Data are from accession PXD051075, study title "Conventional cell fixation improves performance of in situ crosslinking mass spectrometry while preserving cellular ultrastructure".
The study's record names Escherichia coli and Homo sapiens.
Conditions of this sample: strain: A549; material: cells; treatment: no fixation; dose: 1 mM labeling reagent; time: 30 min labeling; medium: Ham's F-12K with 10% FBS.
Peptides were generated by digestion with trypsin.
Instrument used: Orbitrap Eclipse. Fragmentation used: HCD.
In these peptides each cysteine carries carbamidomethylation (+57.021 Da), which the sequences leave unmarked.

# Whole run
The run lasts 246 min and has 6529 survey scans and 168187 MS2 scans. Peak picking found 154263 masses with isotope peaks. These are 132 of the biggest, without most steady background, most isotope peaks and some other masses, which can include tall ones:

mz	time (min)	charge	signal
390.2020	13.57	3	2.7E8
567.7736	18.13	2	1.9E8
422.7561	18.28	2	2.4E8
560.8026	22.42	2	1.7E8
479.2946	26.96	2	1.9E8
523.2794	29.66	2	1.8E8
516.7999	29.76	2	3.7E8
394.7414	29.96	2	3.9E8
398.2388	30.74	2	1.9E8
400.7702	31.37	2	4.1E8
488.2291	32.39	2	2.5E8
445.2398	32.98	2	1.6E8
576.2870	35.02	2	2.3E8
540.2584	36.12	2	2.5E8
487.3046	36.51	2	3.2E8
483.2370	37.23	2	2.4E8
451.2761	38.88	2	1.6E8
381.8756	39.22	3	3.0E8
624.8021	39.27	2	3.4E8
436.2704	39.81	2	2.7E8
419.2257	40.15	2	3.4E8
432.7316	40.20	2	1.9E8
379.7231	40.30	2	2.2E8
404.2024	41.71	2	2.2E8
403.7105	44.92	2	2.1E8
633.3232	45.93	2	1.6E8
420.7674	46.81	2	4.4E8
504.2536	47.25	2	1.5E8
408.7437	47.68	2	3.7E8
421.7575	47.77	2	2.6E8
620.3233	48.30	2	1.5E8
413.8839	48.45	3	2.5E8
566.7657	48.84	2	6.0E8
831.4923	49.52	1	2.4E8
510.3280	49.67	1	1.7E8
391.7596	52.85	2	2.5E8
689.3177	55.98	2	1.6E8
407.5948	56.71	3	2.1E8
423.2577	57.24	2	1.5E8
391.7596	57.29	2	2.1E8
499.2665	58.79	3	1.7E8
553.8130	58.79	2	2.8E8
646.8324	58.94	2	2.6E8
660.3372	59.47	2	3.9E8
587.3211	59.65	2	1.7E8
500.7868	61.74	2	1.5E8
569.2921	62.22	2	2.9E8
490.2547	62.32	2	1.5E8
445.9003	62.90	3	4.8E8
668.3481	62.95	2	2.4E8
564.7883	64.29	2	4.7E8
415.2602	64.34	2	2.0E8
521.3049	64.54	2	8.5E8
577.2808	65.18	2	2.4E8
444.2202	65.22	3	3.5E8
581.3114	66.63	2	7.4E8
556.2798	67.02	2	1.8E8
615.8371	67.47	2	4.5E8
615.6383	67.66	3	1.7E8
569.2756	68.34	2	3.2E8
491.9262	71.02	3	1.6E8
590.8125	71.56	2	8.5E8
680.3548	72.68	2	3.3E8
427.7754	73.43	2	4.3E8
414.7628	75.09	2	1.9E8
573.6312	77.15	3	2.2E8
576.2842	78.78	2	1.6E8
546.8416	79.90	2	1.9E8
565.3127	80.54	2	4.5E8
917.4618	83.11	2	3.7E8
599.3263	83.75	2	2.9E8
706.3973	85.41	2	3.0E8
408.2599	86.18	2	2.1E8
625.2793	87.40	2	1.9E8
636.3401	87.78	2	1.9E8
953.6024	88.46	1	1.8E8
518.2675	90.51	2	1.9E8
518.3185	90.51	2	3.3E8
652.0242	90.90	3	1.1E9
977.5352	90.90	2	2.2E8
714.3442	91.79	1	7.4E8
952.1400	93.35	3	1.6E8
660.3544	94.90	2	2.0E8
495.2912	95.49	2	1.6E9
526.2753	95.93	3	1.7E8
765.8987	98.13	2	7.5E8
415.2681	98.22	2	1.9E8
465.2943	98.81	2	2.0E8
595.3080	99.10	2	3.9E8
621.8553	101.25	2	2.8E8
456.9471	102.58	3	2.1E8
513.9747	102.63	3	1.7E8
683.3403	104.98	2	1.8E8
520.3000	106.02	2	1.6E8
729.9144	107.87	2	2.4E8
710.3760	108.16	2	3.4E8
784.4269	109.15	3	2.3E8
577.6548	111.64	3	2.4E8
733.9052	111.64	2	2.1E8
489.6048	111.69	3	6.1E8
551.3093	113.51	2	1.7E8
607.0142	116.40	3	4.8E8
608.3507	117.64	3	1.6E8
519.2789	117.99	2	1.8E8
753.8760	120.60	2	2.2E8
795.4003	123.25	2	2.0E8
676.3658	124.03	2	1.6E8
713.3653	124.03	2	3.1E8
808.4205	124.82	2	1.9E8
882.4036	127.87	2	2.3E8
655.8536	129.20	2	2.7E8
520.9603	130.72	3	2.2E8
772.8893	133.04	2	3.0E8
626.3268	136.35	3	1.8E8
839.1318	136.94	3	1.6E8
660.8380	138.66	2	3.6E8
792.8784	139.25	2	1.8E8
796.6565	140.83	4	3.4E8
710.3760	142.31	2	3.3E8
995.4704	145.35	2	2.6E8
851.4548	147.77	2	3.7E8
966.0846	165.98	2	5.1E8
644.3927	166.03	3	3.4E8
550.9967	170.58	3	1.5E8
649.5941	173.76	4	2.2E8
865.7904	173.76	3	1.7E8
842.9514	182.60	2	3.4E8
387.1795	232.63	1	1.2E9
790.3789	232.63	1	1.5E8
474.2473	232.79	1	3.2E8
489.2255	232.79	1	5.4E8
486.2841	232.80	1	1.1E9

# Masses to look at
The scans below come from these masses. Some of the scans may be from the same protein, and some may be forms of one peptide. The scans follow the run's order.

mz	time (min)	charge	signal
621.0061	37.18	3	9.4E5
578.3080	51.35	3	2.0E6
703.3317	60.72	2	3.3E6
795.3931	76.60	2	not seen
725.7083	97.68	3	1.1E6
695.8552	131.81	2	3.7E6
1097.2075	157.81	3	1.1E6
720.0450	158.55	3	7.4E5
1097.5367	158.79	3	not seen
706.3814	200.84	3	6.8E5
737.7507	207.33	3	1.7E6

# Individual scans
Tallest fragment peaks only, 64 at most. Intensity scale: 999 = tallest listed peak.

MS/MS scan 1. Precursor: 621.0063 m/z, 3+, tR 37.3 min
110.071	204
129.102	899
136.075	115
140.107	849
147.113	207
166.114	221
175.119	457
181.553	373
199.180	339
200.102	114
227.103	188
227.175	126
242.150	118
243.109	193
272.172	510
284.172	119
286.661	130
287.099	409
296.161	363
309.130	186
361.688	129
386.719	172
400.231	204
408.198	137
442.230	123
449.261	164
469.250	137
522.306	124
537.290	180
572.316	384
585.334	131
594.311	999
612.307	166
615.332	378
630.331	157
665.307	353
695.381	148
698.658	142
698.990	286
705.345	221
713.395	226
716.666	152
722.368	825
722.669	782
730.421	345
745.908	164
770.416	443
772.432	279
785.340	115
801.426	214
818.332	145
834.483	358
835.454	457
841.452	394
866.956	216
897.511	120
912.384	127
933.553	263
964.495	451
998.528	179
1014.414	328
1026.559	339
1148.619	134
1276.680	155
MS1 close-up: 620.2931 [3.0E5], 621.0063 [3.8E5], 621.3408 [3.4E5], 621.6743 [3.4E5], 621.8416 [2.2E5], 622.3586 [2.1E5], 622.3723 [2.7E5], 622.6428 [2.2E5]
Annotation: y5 at 594.31 | y6 at 722.37 | y2 at 272.17 | y7 at 835.45 | y1 at 175.12 | y8 at 964.50 | prec-NH3³⁺ at 615.33 | b8 at 1026.56 | b6 at 713.40 | y6-NH3 at 705.35 | y14²⁺ at 866.96 | y13-NH3²⁺ at 801.43 | immonium H at 110.07 | y3 at 400.23 | int NQ at 243.11 | y4 at 537.29 | y12²⁺ at 745.91 | b7²⁺ at 449.26 | y10-NH3²⁺ at 630.33 | y10 at 1276.68 | y11²⁺ at 695.38 | y9 at 1148.62 | b5 at 585.33 | y6²⁺ at 361.69 | int QK(prop)E at 442.23 | b7 at 897.51 | int LQ at 242.15
Ranked matches:
#1 KNQTLQK(prop)EIQGHQPR, 90%
Protein: Spectrin beta chain, non-erythrocytic 1 (SPTBN1, Q01082)

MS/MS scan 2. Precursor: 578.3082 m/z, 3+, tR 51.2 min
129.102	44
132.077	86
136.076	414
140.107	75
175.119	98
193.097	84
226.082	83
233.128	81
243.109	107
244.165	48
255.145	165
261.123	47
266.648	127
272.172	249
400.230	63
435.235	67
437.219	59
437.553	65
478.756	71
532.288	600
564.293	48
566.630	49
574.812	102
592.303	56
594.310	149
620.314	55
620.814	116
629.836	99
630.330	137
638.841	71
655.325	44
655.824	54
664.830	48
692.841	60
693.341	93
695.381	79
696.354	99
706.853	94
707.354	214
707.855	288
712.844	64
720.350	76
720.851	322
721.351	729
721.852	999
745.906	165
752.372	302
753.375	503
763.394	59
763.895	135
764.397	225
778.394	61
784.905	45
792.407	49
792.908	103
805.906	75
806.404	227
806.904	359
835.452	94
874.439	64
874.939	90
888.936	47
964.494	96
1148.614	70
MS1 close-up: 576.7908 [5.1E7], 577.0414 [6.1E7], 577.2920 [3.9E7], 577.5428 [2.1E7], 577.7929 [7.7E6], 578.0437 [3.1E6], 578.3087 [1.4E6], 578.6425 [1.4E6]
Relative to scan 1, the neutral mass is about 128.09 Da lighter. The peaks in common include scan 1's y2, y3, y5, y7, y8, y9, y11²⁺ and y12²⁺.
Annotation: y2 at 272.17 | y2-NH3 at 255.15 | y12²⁺ at 745.91 | y5 at 594.31 | y10-NH3²⁺ at 630.33 | b2 at 243.11 | y9²⁺ at 574.81 | y10-H2O²⁺ at 629.84 | y1 at 175.12 | y8 at 964.49 | y7 at 835.45 | b2-NH3 at 226.08 | y11²⁺ at 695.38 | y10²⁺ at 638.84 | y9 at 1148.61 | y3 at 400.23
Ranked matches:
#1 NQTLQK(prop)EIQGHQPR, 90%
Protein: Spectrin beta chain, non-erythrocytic 1 (SPTBN1, Q01082)

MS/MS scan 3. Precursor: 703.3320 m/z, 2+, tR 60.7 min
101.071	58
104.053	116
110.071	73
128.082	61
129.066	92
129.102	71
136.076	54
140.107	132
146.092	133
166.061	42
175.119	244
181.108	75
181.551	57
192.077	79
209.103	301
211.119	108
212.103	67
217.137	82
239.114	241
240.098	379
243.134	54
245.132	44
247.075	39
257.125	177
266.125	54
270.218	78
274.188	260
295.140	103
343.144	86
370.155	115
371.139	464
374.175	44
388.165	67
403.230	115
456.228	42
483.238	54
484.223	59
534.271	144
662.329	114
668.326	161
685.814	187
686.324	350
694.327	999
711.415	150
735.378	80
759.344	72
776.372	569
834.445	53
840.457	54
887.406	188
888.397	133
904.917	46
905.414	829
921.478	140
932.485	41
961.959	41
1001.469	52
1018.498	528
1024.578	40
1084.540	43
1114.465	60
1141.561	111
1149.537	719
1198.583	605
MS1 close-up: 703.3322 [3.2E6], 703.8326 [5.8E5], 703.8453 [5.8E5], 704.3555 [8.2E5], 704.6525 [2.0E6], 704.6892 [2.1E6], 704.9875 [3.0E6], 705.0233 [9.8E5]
Annotation: prec-H2O²⁺ at 694.33 | y7 at 905.41 | y9 at 1149.54 | y6 at 776.37 | y8 at 1018.50 | b3-NH3 at 371.14 | b2-NH3 at 240.10 | y2 at 274.19 | y1 at 175.12 | b2-H2O at 239.11 | y7-H2O at 887.41 | b2 at 257.13 | y4 at 534.27 | immonium M at 104.05 | b3-H2O at 370.16 | y3 at 403.23 | y5 at 662.33 | int ML-CO at 217.14 | y6-NH3 at 759.34 | b3 at 388.17 | b9-H2O at 1114.47 | b4-NH3 at 484.22 | a1 at 101.07 | b4-H2O at 483.24 | int LE at 243.13 | y8-NH3 at 1001.47 | int ML at 245.13 | int MLE at 374.18
Ranked matches:
#1 QQMLENQMEVR, 99%
Protein: Spectrin beta chain, non-erythrocytic 1 (SPTBN1, Q01082)

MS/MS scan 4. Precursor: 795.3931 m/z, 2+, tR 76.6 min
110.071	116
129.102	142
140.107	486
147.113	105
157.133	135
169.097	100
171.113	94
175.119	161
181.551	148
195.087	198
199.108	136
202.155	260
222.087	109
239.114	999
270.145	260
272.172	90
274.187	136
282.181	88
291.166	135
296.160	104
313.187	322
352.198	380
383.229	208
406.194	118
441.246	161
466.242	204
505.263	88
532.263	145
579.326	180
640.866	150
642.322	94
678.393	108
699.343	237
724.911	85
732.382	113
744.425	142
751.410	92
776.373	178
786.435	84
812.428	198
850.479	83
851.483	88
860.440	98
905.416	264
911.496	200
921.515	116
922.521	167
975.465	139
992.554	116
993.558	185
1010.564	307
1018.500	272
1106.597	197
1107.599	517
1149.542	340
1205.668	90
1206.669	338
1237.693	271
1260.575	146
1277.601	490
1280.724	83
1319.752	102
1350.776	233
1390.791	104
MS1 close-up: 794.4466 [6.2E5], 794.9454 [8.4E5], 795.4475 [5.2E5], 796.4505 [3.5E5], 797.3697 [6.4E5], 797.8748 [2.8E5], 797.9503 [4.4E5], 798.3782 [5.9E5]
Compared with scan 3, this peptide measures about 184.12 Da heavier. The peaks in common include that scan's y1, y2, y6, y7, y8 and y9. Shifted by that mass: that scan's b2 to 441.25 (b3 here).
Annotation: y10 at 1277.60 | y9 at 1149.54 | b2 at 313.19 | y8 at 1018.50 | y7 at 905.42 | y6 at 776.37 | y1 at 175.12 | b3 at 441.25 | y10-NH3 at 1260.58 | y2 at 274.19 | a1 at 157.13 | b2-NH3 at 296.16
Ranked matches:
#1 K(prop)QQMLENQMEVR, 85%
Protein: Spectrin beta chain, non-erythrocytic 1 (SPTBN1, Q01082)

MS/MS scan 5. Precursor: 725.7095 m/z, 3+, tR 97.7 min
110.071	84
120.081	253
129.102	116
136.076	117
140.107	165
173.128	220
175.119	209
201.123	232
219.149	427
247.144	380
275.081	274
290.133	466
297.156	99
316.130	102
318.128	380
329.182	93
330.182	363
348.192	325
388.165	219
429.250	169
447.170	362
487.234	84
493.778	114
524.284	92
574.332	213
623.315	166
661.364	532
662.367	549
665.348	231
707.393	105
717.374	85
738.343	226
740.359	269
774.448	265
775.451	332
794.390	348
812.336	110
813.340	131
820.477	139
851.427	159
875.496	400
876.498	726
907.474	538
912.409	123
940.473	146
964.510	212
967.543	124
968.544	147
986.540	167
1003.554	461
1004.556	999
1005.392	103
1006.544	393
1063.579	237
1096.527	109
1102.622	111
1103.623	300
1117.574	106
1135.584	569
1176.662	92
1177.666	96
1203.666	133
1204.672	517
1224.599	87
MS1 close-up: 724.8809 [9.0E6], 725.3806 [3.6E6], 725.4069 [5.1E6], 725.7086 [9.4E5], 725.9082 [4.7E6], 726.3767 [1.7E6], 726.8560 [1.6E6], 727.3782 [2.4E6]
Annotation: y10 at 1135.58 | y8 at 907.47 | y9 at 1006.54 | y7 at 794.39 | y6 at 665.35 | y1-H2O at 129.10 | y10-H2O at 1117.57 | immonium H at 110.07
Ranked matches:
#1 LTGLHK(prop)M(ox)WEVLESTTQTK picked at isotope +1, 40%
Protein: Spectrin beta chain, non-erythrocytic 1 (SPTBN1, Q01082), if the peptide is right

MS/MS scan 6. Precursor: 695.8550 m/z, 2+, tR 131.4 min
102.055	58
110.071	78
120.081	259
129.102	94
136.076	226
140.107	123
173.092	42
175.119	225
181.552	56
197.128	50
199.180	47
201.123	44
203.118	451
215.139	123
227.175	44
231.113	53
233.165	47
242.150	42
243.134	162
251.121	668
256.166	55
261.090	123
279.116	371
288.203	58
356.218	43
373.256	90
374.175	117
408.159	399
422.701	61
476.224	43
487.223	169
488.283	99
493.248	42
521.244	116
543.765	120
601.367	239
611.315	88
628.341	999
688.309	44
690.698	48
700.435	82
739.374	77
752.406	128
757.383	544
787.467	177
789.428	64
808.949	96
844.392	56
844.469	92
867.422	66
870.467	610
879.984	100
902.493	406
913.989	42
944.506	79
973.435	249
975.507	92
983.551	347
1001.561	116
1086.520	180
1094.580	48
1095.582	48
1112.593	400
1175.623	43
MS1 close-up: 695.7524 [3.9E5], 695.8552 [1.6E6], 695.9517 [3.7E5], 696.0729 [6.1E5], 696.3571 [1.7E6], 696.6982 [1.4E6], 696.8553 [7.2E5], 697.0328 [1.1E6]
Annotation: y5 at 628.34 | a2 at 251.12 | y7 at 870.47 | y6 at 757.38 | y9 at 1112.59 | b3 at 408.16 | b2 at 279.12 | y8 at 983.55 | immonium F at 120.08 | y1 at 175.12 | int EL at 243.13 | int EL-CO at 215.14 | int ME at 261.09 | int MEL at 374.18 | b4 at 521.24 | y5-NH3 at 611.32 | y6-H2O at 739.37 | immonium E at 102.06 | y9-H2O iso1 at 1095.58 | y9-H2O at 1094.58 | int LL-CO at 199.18 | int LL at 227.18 | int ELL at 356.22 | a4 at 493.25
Ranked matches:
#1 FMELLEPLNER, 99%
Protein: Spectrin beta chain, non-erythrocytic 1 (SPTBN1, Q01082)

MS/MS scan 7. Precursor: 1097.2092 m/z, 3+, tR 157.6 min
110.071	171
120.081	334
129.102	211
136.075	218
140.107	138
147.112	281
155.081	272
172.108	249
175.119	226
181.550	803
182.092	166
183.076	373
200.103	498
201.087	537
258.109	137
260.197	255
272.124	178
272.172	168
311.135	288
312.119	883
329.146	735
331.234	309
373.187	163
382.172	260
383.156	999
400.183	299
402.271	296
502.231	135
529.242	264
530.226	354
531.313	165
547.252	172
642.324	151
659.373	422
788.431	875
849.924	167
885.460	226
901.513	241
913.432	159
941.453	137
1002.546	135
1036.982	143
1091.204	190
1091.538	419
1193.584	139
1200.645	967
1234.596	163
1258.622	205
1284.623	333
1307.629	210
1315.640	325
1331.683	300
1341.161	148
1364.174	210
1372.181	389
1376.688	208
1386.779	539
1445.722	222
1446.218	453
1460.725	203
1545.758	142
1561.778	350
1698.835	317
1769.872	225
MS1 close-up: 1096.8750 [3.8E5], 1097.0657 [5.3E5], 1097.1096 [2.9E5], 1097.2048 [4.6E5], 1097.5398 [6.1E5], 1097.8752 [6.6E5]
Annotation: b4-NH3 at 383.16 | y12 at 1200.65 | b3-NH3 at 312.12 | b3 at 329.15 | int AE at 201.09 | b2 at 200.10 | y26²⁺ iso1 at 1446.22 | y7 at 659.37 | prec-NH3³⁺ at 1091.54 | y25²⁺ at 1372.18 | b2-NH3 at 183.08 | b5-NH3 at 530.23 | y15 at 1561.78 | immonium F at 120.08 | y24²⁺ at 1315.64 | y16 at 1698.84 | y3 at 331.23 | y13 at 1331.68 | b4 at 400.18 | y4 at 402.27 | b3-H2O at 311.14 | y1 at 147.11 | b5-H2O at 529.24 | b4-H2O at 382.17 | y2 at 260.20 | a2 at 172.11 | y17 at 1769.87 | y26²⁺ at 1445.72 | immonium Y at 136.08 | y1-H2O at 129.10 | y23²⁺ at 1258.62 | y14 at 1460.73 | prec-H2O³⁺ at 1091.20 | int AEA at 272.12 | b5 at 547.25 | immonium H at 110.07 | y16²⁺ at 849.92 | b2-H2O at 182.09 | y5 at 531.31 | b6-H2O at 642.32 | b18-NH3²⁺ at 1036.98 | y28²⁺ at 1545.76 | int QE at 258.11 | y10 at 1002.55
Ranked matches:
#1 QAEAFLNNQEYVLAHTEMPTTLEGAEAAIK, 99%
Protein: Spectrin beta chain, non-erythrocytic 1 (SPTBN1, Q01082)

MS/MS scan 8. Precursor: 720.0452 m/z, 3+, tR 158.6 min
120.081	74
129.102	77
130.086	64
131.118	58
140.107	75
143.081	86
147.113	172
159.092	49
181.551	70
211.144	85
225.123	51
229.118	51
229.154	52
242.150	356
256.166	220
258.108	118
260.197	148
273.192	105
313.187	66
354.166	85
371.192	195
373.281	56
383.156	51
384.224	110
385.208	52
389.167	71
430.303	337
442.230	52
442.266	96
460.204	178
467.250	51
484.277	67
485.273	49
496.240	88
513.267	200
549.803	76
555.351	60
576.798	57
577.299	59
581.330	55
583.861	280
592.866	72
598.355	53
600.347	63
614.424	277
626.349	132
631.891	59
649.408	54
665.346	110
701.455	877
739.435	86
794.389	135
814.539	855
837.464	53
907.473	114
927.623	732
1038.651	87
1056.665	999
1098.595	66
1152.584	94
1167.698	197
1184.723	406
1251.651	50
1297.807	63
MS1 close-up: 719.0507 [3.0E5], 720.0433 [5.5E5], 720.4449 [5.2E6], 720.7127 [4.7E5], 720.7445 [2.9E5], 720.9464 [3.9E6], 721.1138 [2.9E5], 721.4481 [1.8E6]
Annotation: y1 at 147.11 | y7 at 794.39 | y8 at 907.47 | y6 at 665.35 | b9 at 1152.58 | y1-H2O at 129.10 | y1-NH3 at 130.09 | b9²⁺ iso1 at 577.30 | b9²⁺ at 576.80 | b7 at 837.46 | b10 at 1251.65 | immonium W at 159.09
Ranked matches:
#1 LTGLHK(prop)MWEVLESTTQTK, 30%
Protein: Spectrin beta chain, non-erythrocytic 1 (SPTBN1, Q01082), if the peptide is right

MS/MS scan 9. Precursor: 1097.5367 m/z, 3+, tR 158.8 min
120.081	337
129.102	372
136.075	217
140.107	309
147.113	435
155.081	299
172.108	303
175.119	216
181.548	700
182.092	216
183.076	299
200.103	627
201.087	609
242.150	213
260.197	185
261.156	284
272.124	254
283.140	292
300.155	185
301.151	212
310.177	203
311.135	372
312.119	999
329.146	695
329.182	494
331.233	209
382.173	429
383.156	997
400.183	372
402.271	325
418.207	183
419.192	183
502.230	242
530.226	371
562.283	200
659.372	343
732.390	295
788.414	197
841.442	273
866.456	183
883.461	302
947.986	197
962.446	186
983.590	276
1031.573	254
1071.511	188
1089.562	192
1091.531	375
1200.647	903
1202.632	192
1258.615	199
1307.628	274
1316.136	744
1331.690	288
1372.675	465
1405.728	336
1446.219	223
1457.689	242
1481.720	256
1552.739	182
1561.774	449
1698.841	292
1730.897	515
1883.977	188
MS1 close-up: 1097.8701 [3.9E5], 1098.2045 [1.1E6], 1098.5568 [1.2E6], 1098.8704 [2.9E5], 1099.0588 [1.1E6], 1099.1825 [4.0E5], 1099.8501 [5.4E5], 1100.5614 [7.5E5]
Relative to scan 7, the neutral mass is about 0.98 Da heavier. Shared peaks include that scan's y3, y4, y7, y12, y13, y15, y16 and y23²⁺. Shifted by that mass, divided by the ion's charge: scan 7's y24²⁺ to 1316.14, y25²⁺ to 1372.68, y26²⁺ to 1446.22.
Annotation: b3-NH3 at 312.12 | b4-NH3 at 383.16 | y12 at 1200.65 | y24²⁺ at 1316.14 | b3 at 329.15 | b2 at 200.10 | int AE at 201.09 | y25²⁺ at 1372.68 | y15 at 1561.77 | y1 at 147.11 | b4-H2O at 382.17 | prec-H2O³⁺ at 1091.53 | y1-H2O at 129.10 | b4 at 400.18 | b3-H2O at 311.14 | b5-NH3 at 530.23 | y7 at 659.37 | immonium F at 120.08 | y4 at 402.27 | a2 at 172.11 | b2-NH3 at 183.08 | y16 at 1698.84 | y13 at 1331.69 | y27²⁺ at 1481.72 | int AEA at 272.12 | y26²⁺ at 1446.22 | immonium Y at 136.08 | b2-H2O at 182.09 | a3 at 301.15 | y3 at 331.23 | y23²⁺ at 1258.62 | y8 at 788.41 | int PTT at 300.16 | y2 at 260.20 | int AEAF at 419.19
Ranked matches:
#1 QAEAFLN(deam)NQEYVLAHTEMPTTLEGAEAAIK, 85%
#2 QAEAFLNN(deam)QEYVLAHTEMPTTLEGAEAAIK, 10%
The site of the modification is ambiguous.
Protein: Spectrin beta chain, non-erythrocytic 1 (SPTBN1, Q01082)

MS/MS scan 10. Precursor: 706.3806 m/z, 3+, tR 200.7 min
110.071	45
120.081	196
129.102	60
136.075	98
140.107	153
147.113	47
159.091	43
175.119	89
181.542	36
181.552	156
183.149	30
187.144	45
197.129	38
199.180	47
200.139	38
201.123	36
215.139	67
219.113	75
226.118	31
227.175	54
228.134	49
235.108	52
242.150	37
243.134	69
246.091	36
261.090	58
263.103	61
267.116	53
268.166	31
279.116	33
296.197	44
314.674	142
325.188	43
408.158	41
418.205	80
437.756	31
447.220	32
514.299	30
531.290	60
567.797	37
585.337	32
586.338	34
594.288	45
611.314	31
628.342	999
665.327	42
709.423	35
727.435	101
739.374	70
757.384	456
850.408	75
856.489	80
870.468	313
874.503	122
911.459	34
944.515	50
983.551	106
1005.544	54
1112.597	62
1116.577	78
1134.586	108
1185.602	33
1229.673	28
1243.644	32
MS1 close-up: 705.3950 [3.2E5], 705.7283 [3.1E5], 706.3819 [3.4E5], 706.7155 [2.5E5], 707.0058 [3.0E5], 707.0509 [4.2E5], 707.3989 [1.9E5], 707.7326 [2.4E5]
Against scan 6, the neutral mass is about 726.42 Da heavier. The peaks in common include that scan's y1, y5, y6, y7, y8 and y9. Shifted by that mass: that scan's b2 to 1005.54 (b8 here), b3 to 1134.59 (b9 here).
Annotation: y5 at 628.34 | y6 at 757.38 | y7 at 870.47 | immonium F at 120.08 | y5²⁺ at 314.67 | b7 at 874.50 | b9 at 1134.59 | y8 at 983.55 | b6 at 727.44 | y1 at 175.12 | b7-H2O at 856.49 | y3 at 418.21 | b9-H2O at 1116.58 | y6-H2O at 739.37 | int EL at 243.13 | b2 at 215.14 | y9 at 1112.60 | y4 at 531.29 | int ME at 261.09 | b8 at 1005.54 | int LL at 227.18 | int VQ at 228.13 | int LL-CO at 199.18 | a2 at 187.14 | b3-H2O at 296.20 | int PLN at 325.19 | int FME at 408.16 | b2-H2O at 197.13 | int VQ-CO at 200.14 | b9²⁺ at 567.80 | int TV at 201.12 | b6-H2O at 709.42 | int FM at 279.12 | y10 at 1243.64 | y5-NH3 at 611.31 | b7²⁺ at 437.76
Ranked matches:
#1 LTVQTK(prop)FMELLEPLNER, 90%
Protein: Spectrin beta chain, non-erythrocytic 1 (SPTBN1, Q01082)

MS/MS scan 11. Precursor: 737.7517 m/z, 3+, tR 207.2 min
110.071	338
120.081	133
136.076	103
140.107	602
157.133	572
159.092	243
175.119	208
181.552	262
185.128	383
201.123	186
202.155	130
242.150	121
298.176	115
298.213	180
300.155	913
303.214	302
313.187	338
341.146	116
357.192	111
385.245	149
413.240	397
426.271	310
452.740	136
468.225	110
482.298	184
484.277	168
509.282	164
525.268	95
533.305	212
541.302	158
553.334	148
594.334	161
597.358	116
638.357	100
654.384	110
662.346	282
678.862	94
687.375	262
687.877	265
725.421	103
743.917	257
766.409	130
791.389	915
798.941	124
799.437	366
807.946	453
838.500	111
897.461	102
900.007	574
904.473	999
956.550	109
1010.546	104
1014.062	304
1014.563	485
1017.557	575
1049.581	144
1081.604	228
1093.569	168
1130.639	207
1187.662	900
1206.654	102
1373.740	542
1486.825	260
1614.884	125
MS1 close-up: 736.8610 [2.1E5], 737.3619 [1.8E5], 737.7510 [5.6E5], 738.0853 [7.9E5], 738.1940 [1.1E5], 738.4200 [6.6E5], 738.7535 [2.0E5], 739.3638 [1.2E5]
Annotation: y7 at 904.47 | y6 at 791.39 | b3 at 300.16 | y10 at 1187.66 | y8 at 1017.56 | y14²⁺ at 900.01 | a2 at 157.13 | y11 at 1373.74 | y16²⁺ iso1 at 1014.56 | y13²⁺ at 807.95 | b4 at 413.24 | b2 at 185.13 | y13-NH3²⁺ at 799.44 | int K(prop)Q at 313.19 | int LK(prop)Q at 426.27 | y16²⁺ at 1014.06 | y2 at 303.21 | y5 at 662.35 | y11²⁺ iso1 at 687.88 | y11²⁺ at 687.38 | y12 at 1486.83 | y12²⁺ at 743.92 | immonium W at 159.09 | b9 at 1081.60 | y4 at 533.31 | y1 at 175.12 | y9 at 1130.64 | int LK(prop) at 298.21 | int ADLK(prop) at 484.28 | y8²⁺ at 509.28 | y10²⁺ at 594.33 | b9²⁺ at 541.30 | a4 at 385.25 | y17²⁺ at 1049.58 | y7²⁺ at 452.74 | y13 at 1614.88 | y13-H2O²⁺ at 798.94 | int QL at 242.15 | b5 at 597.36 | b7 at 838.50 | int LWG at 357.19 | b11²⁺ at 654.38 | y15²⁺ at 956.55 | b17-NH3²⁺ at 1010.55 | b6 at 725.42 | y11-NH3²⁺ at 678.86
Ranked matches:
#1 LADLK(prop)QLWGLLIEETEKR, 90%
Protein: Spectrin beta chain, non-erythrocytic 1 (SPTBN1, Q01082)

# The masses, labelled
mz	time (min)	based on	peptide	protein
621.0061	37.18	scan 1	KNQTLQK(prop)EIQGHQPR	SPTBN1
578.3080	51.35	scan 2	NQTLQK(prop)EIQGHQPR	SPTBN1
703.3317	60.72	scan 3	QQMLENQMEVR	SPTBN1
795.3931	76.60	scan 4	K(prop)QQMLENQMEVR	SPTBN1
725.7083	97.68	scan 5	LTGLHK(prop)M(ox)WEVLESTTQTK picked at isotope +1 (only a guess)	SPTBN1, if the peptide is right
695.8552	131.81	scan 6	FMELLEPLNER	SPTBN1
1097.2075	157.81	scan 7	QAEAFLNNQEYVLAHTEMPTTLEGAEAAIK	SPTBN1
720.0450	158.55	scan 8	LTGLHK(prop)MWEVLESTTQTK (only a guess)	SPTBN1, if the peptide is right
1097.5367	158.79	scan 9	QAEAFLN(deam)NQEYVLAHTEMPTTLEGAEAAIK (site uncertain)	SPTBN1
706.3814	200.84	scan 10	LTVQTK(prop)FMELLEPLNER	SPTBN1
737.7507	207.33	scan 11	LADLK(prop)QLWGLLIEETEKR	SPTBN1

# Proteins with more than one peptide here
- Scans 1, 2, 3, 4, 6, 7, 9, 10 and 11: 8 peptides of Spectrin beta chain, non-erythrocytic 1 (SPTBN1, Q01082). These scans cover residues 1180-1209, 1421-1432, 1461-1477, 1526-1540 and 1567-1584 of its 2364 residues. Scans 5 and 8 may belong here too.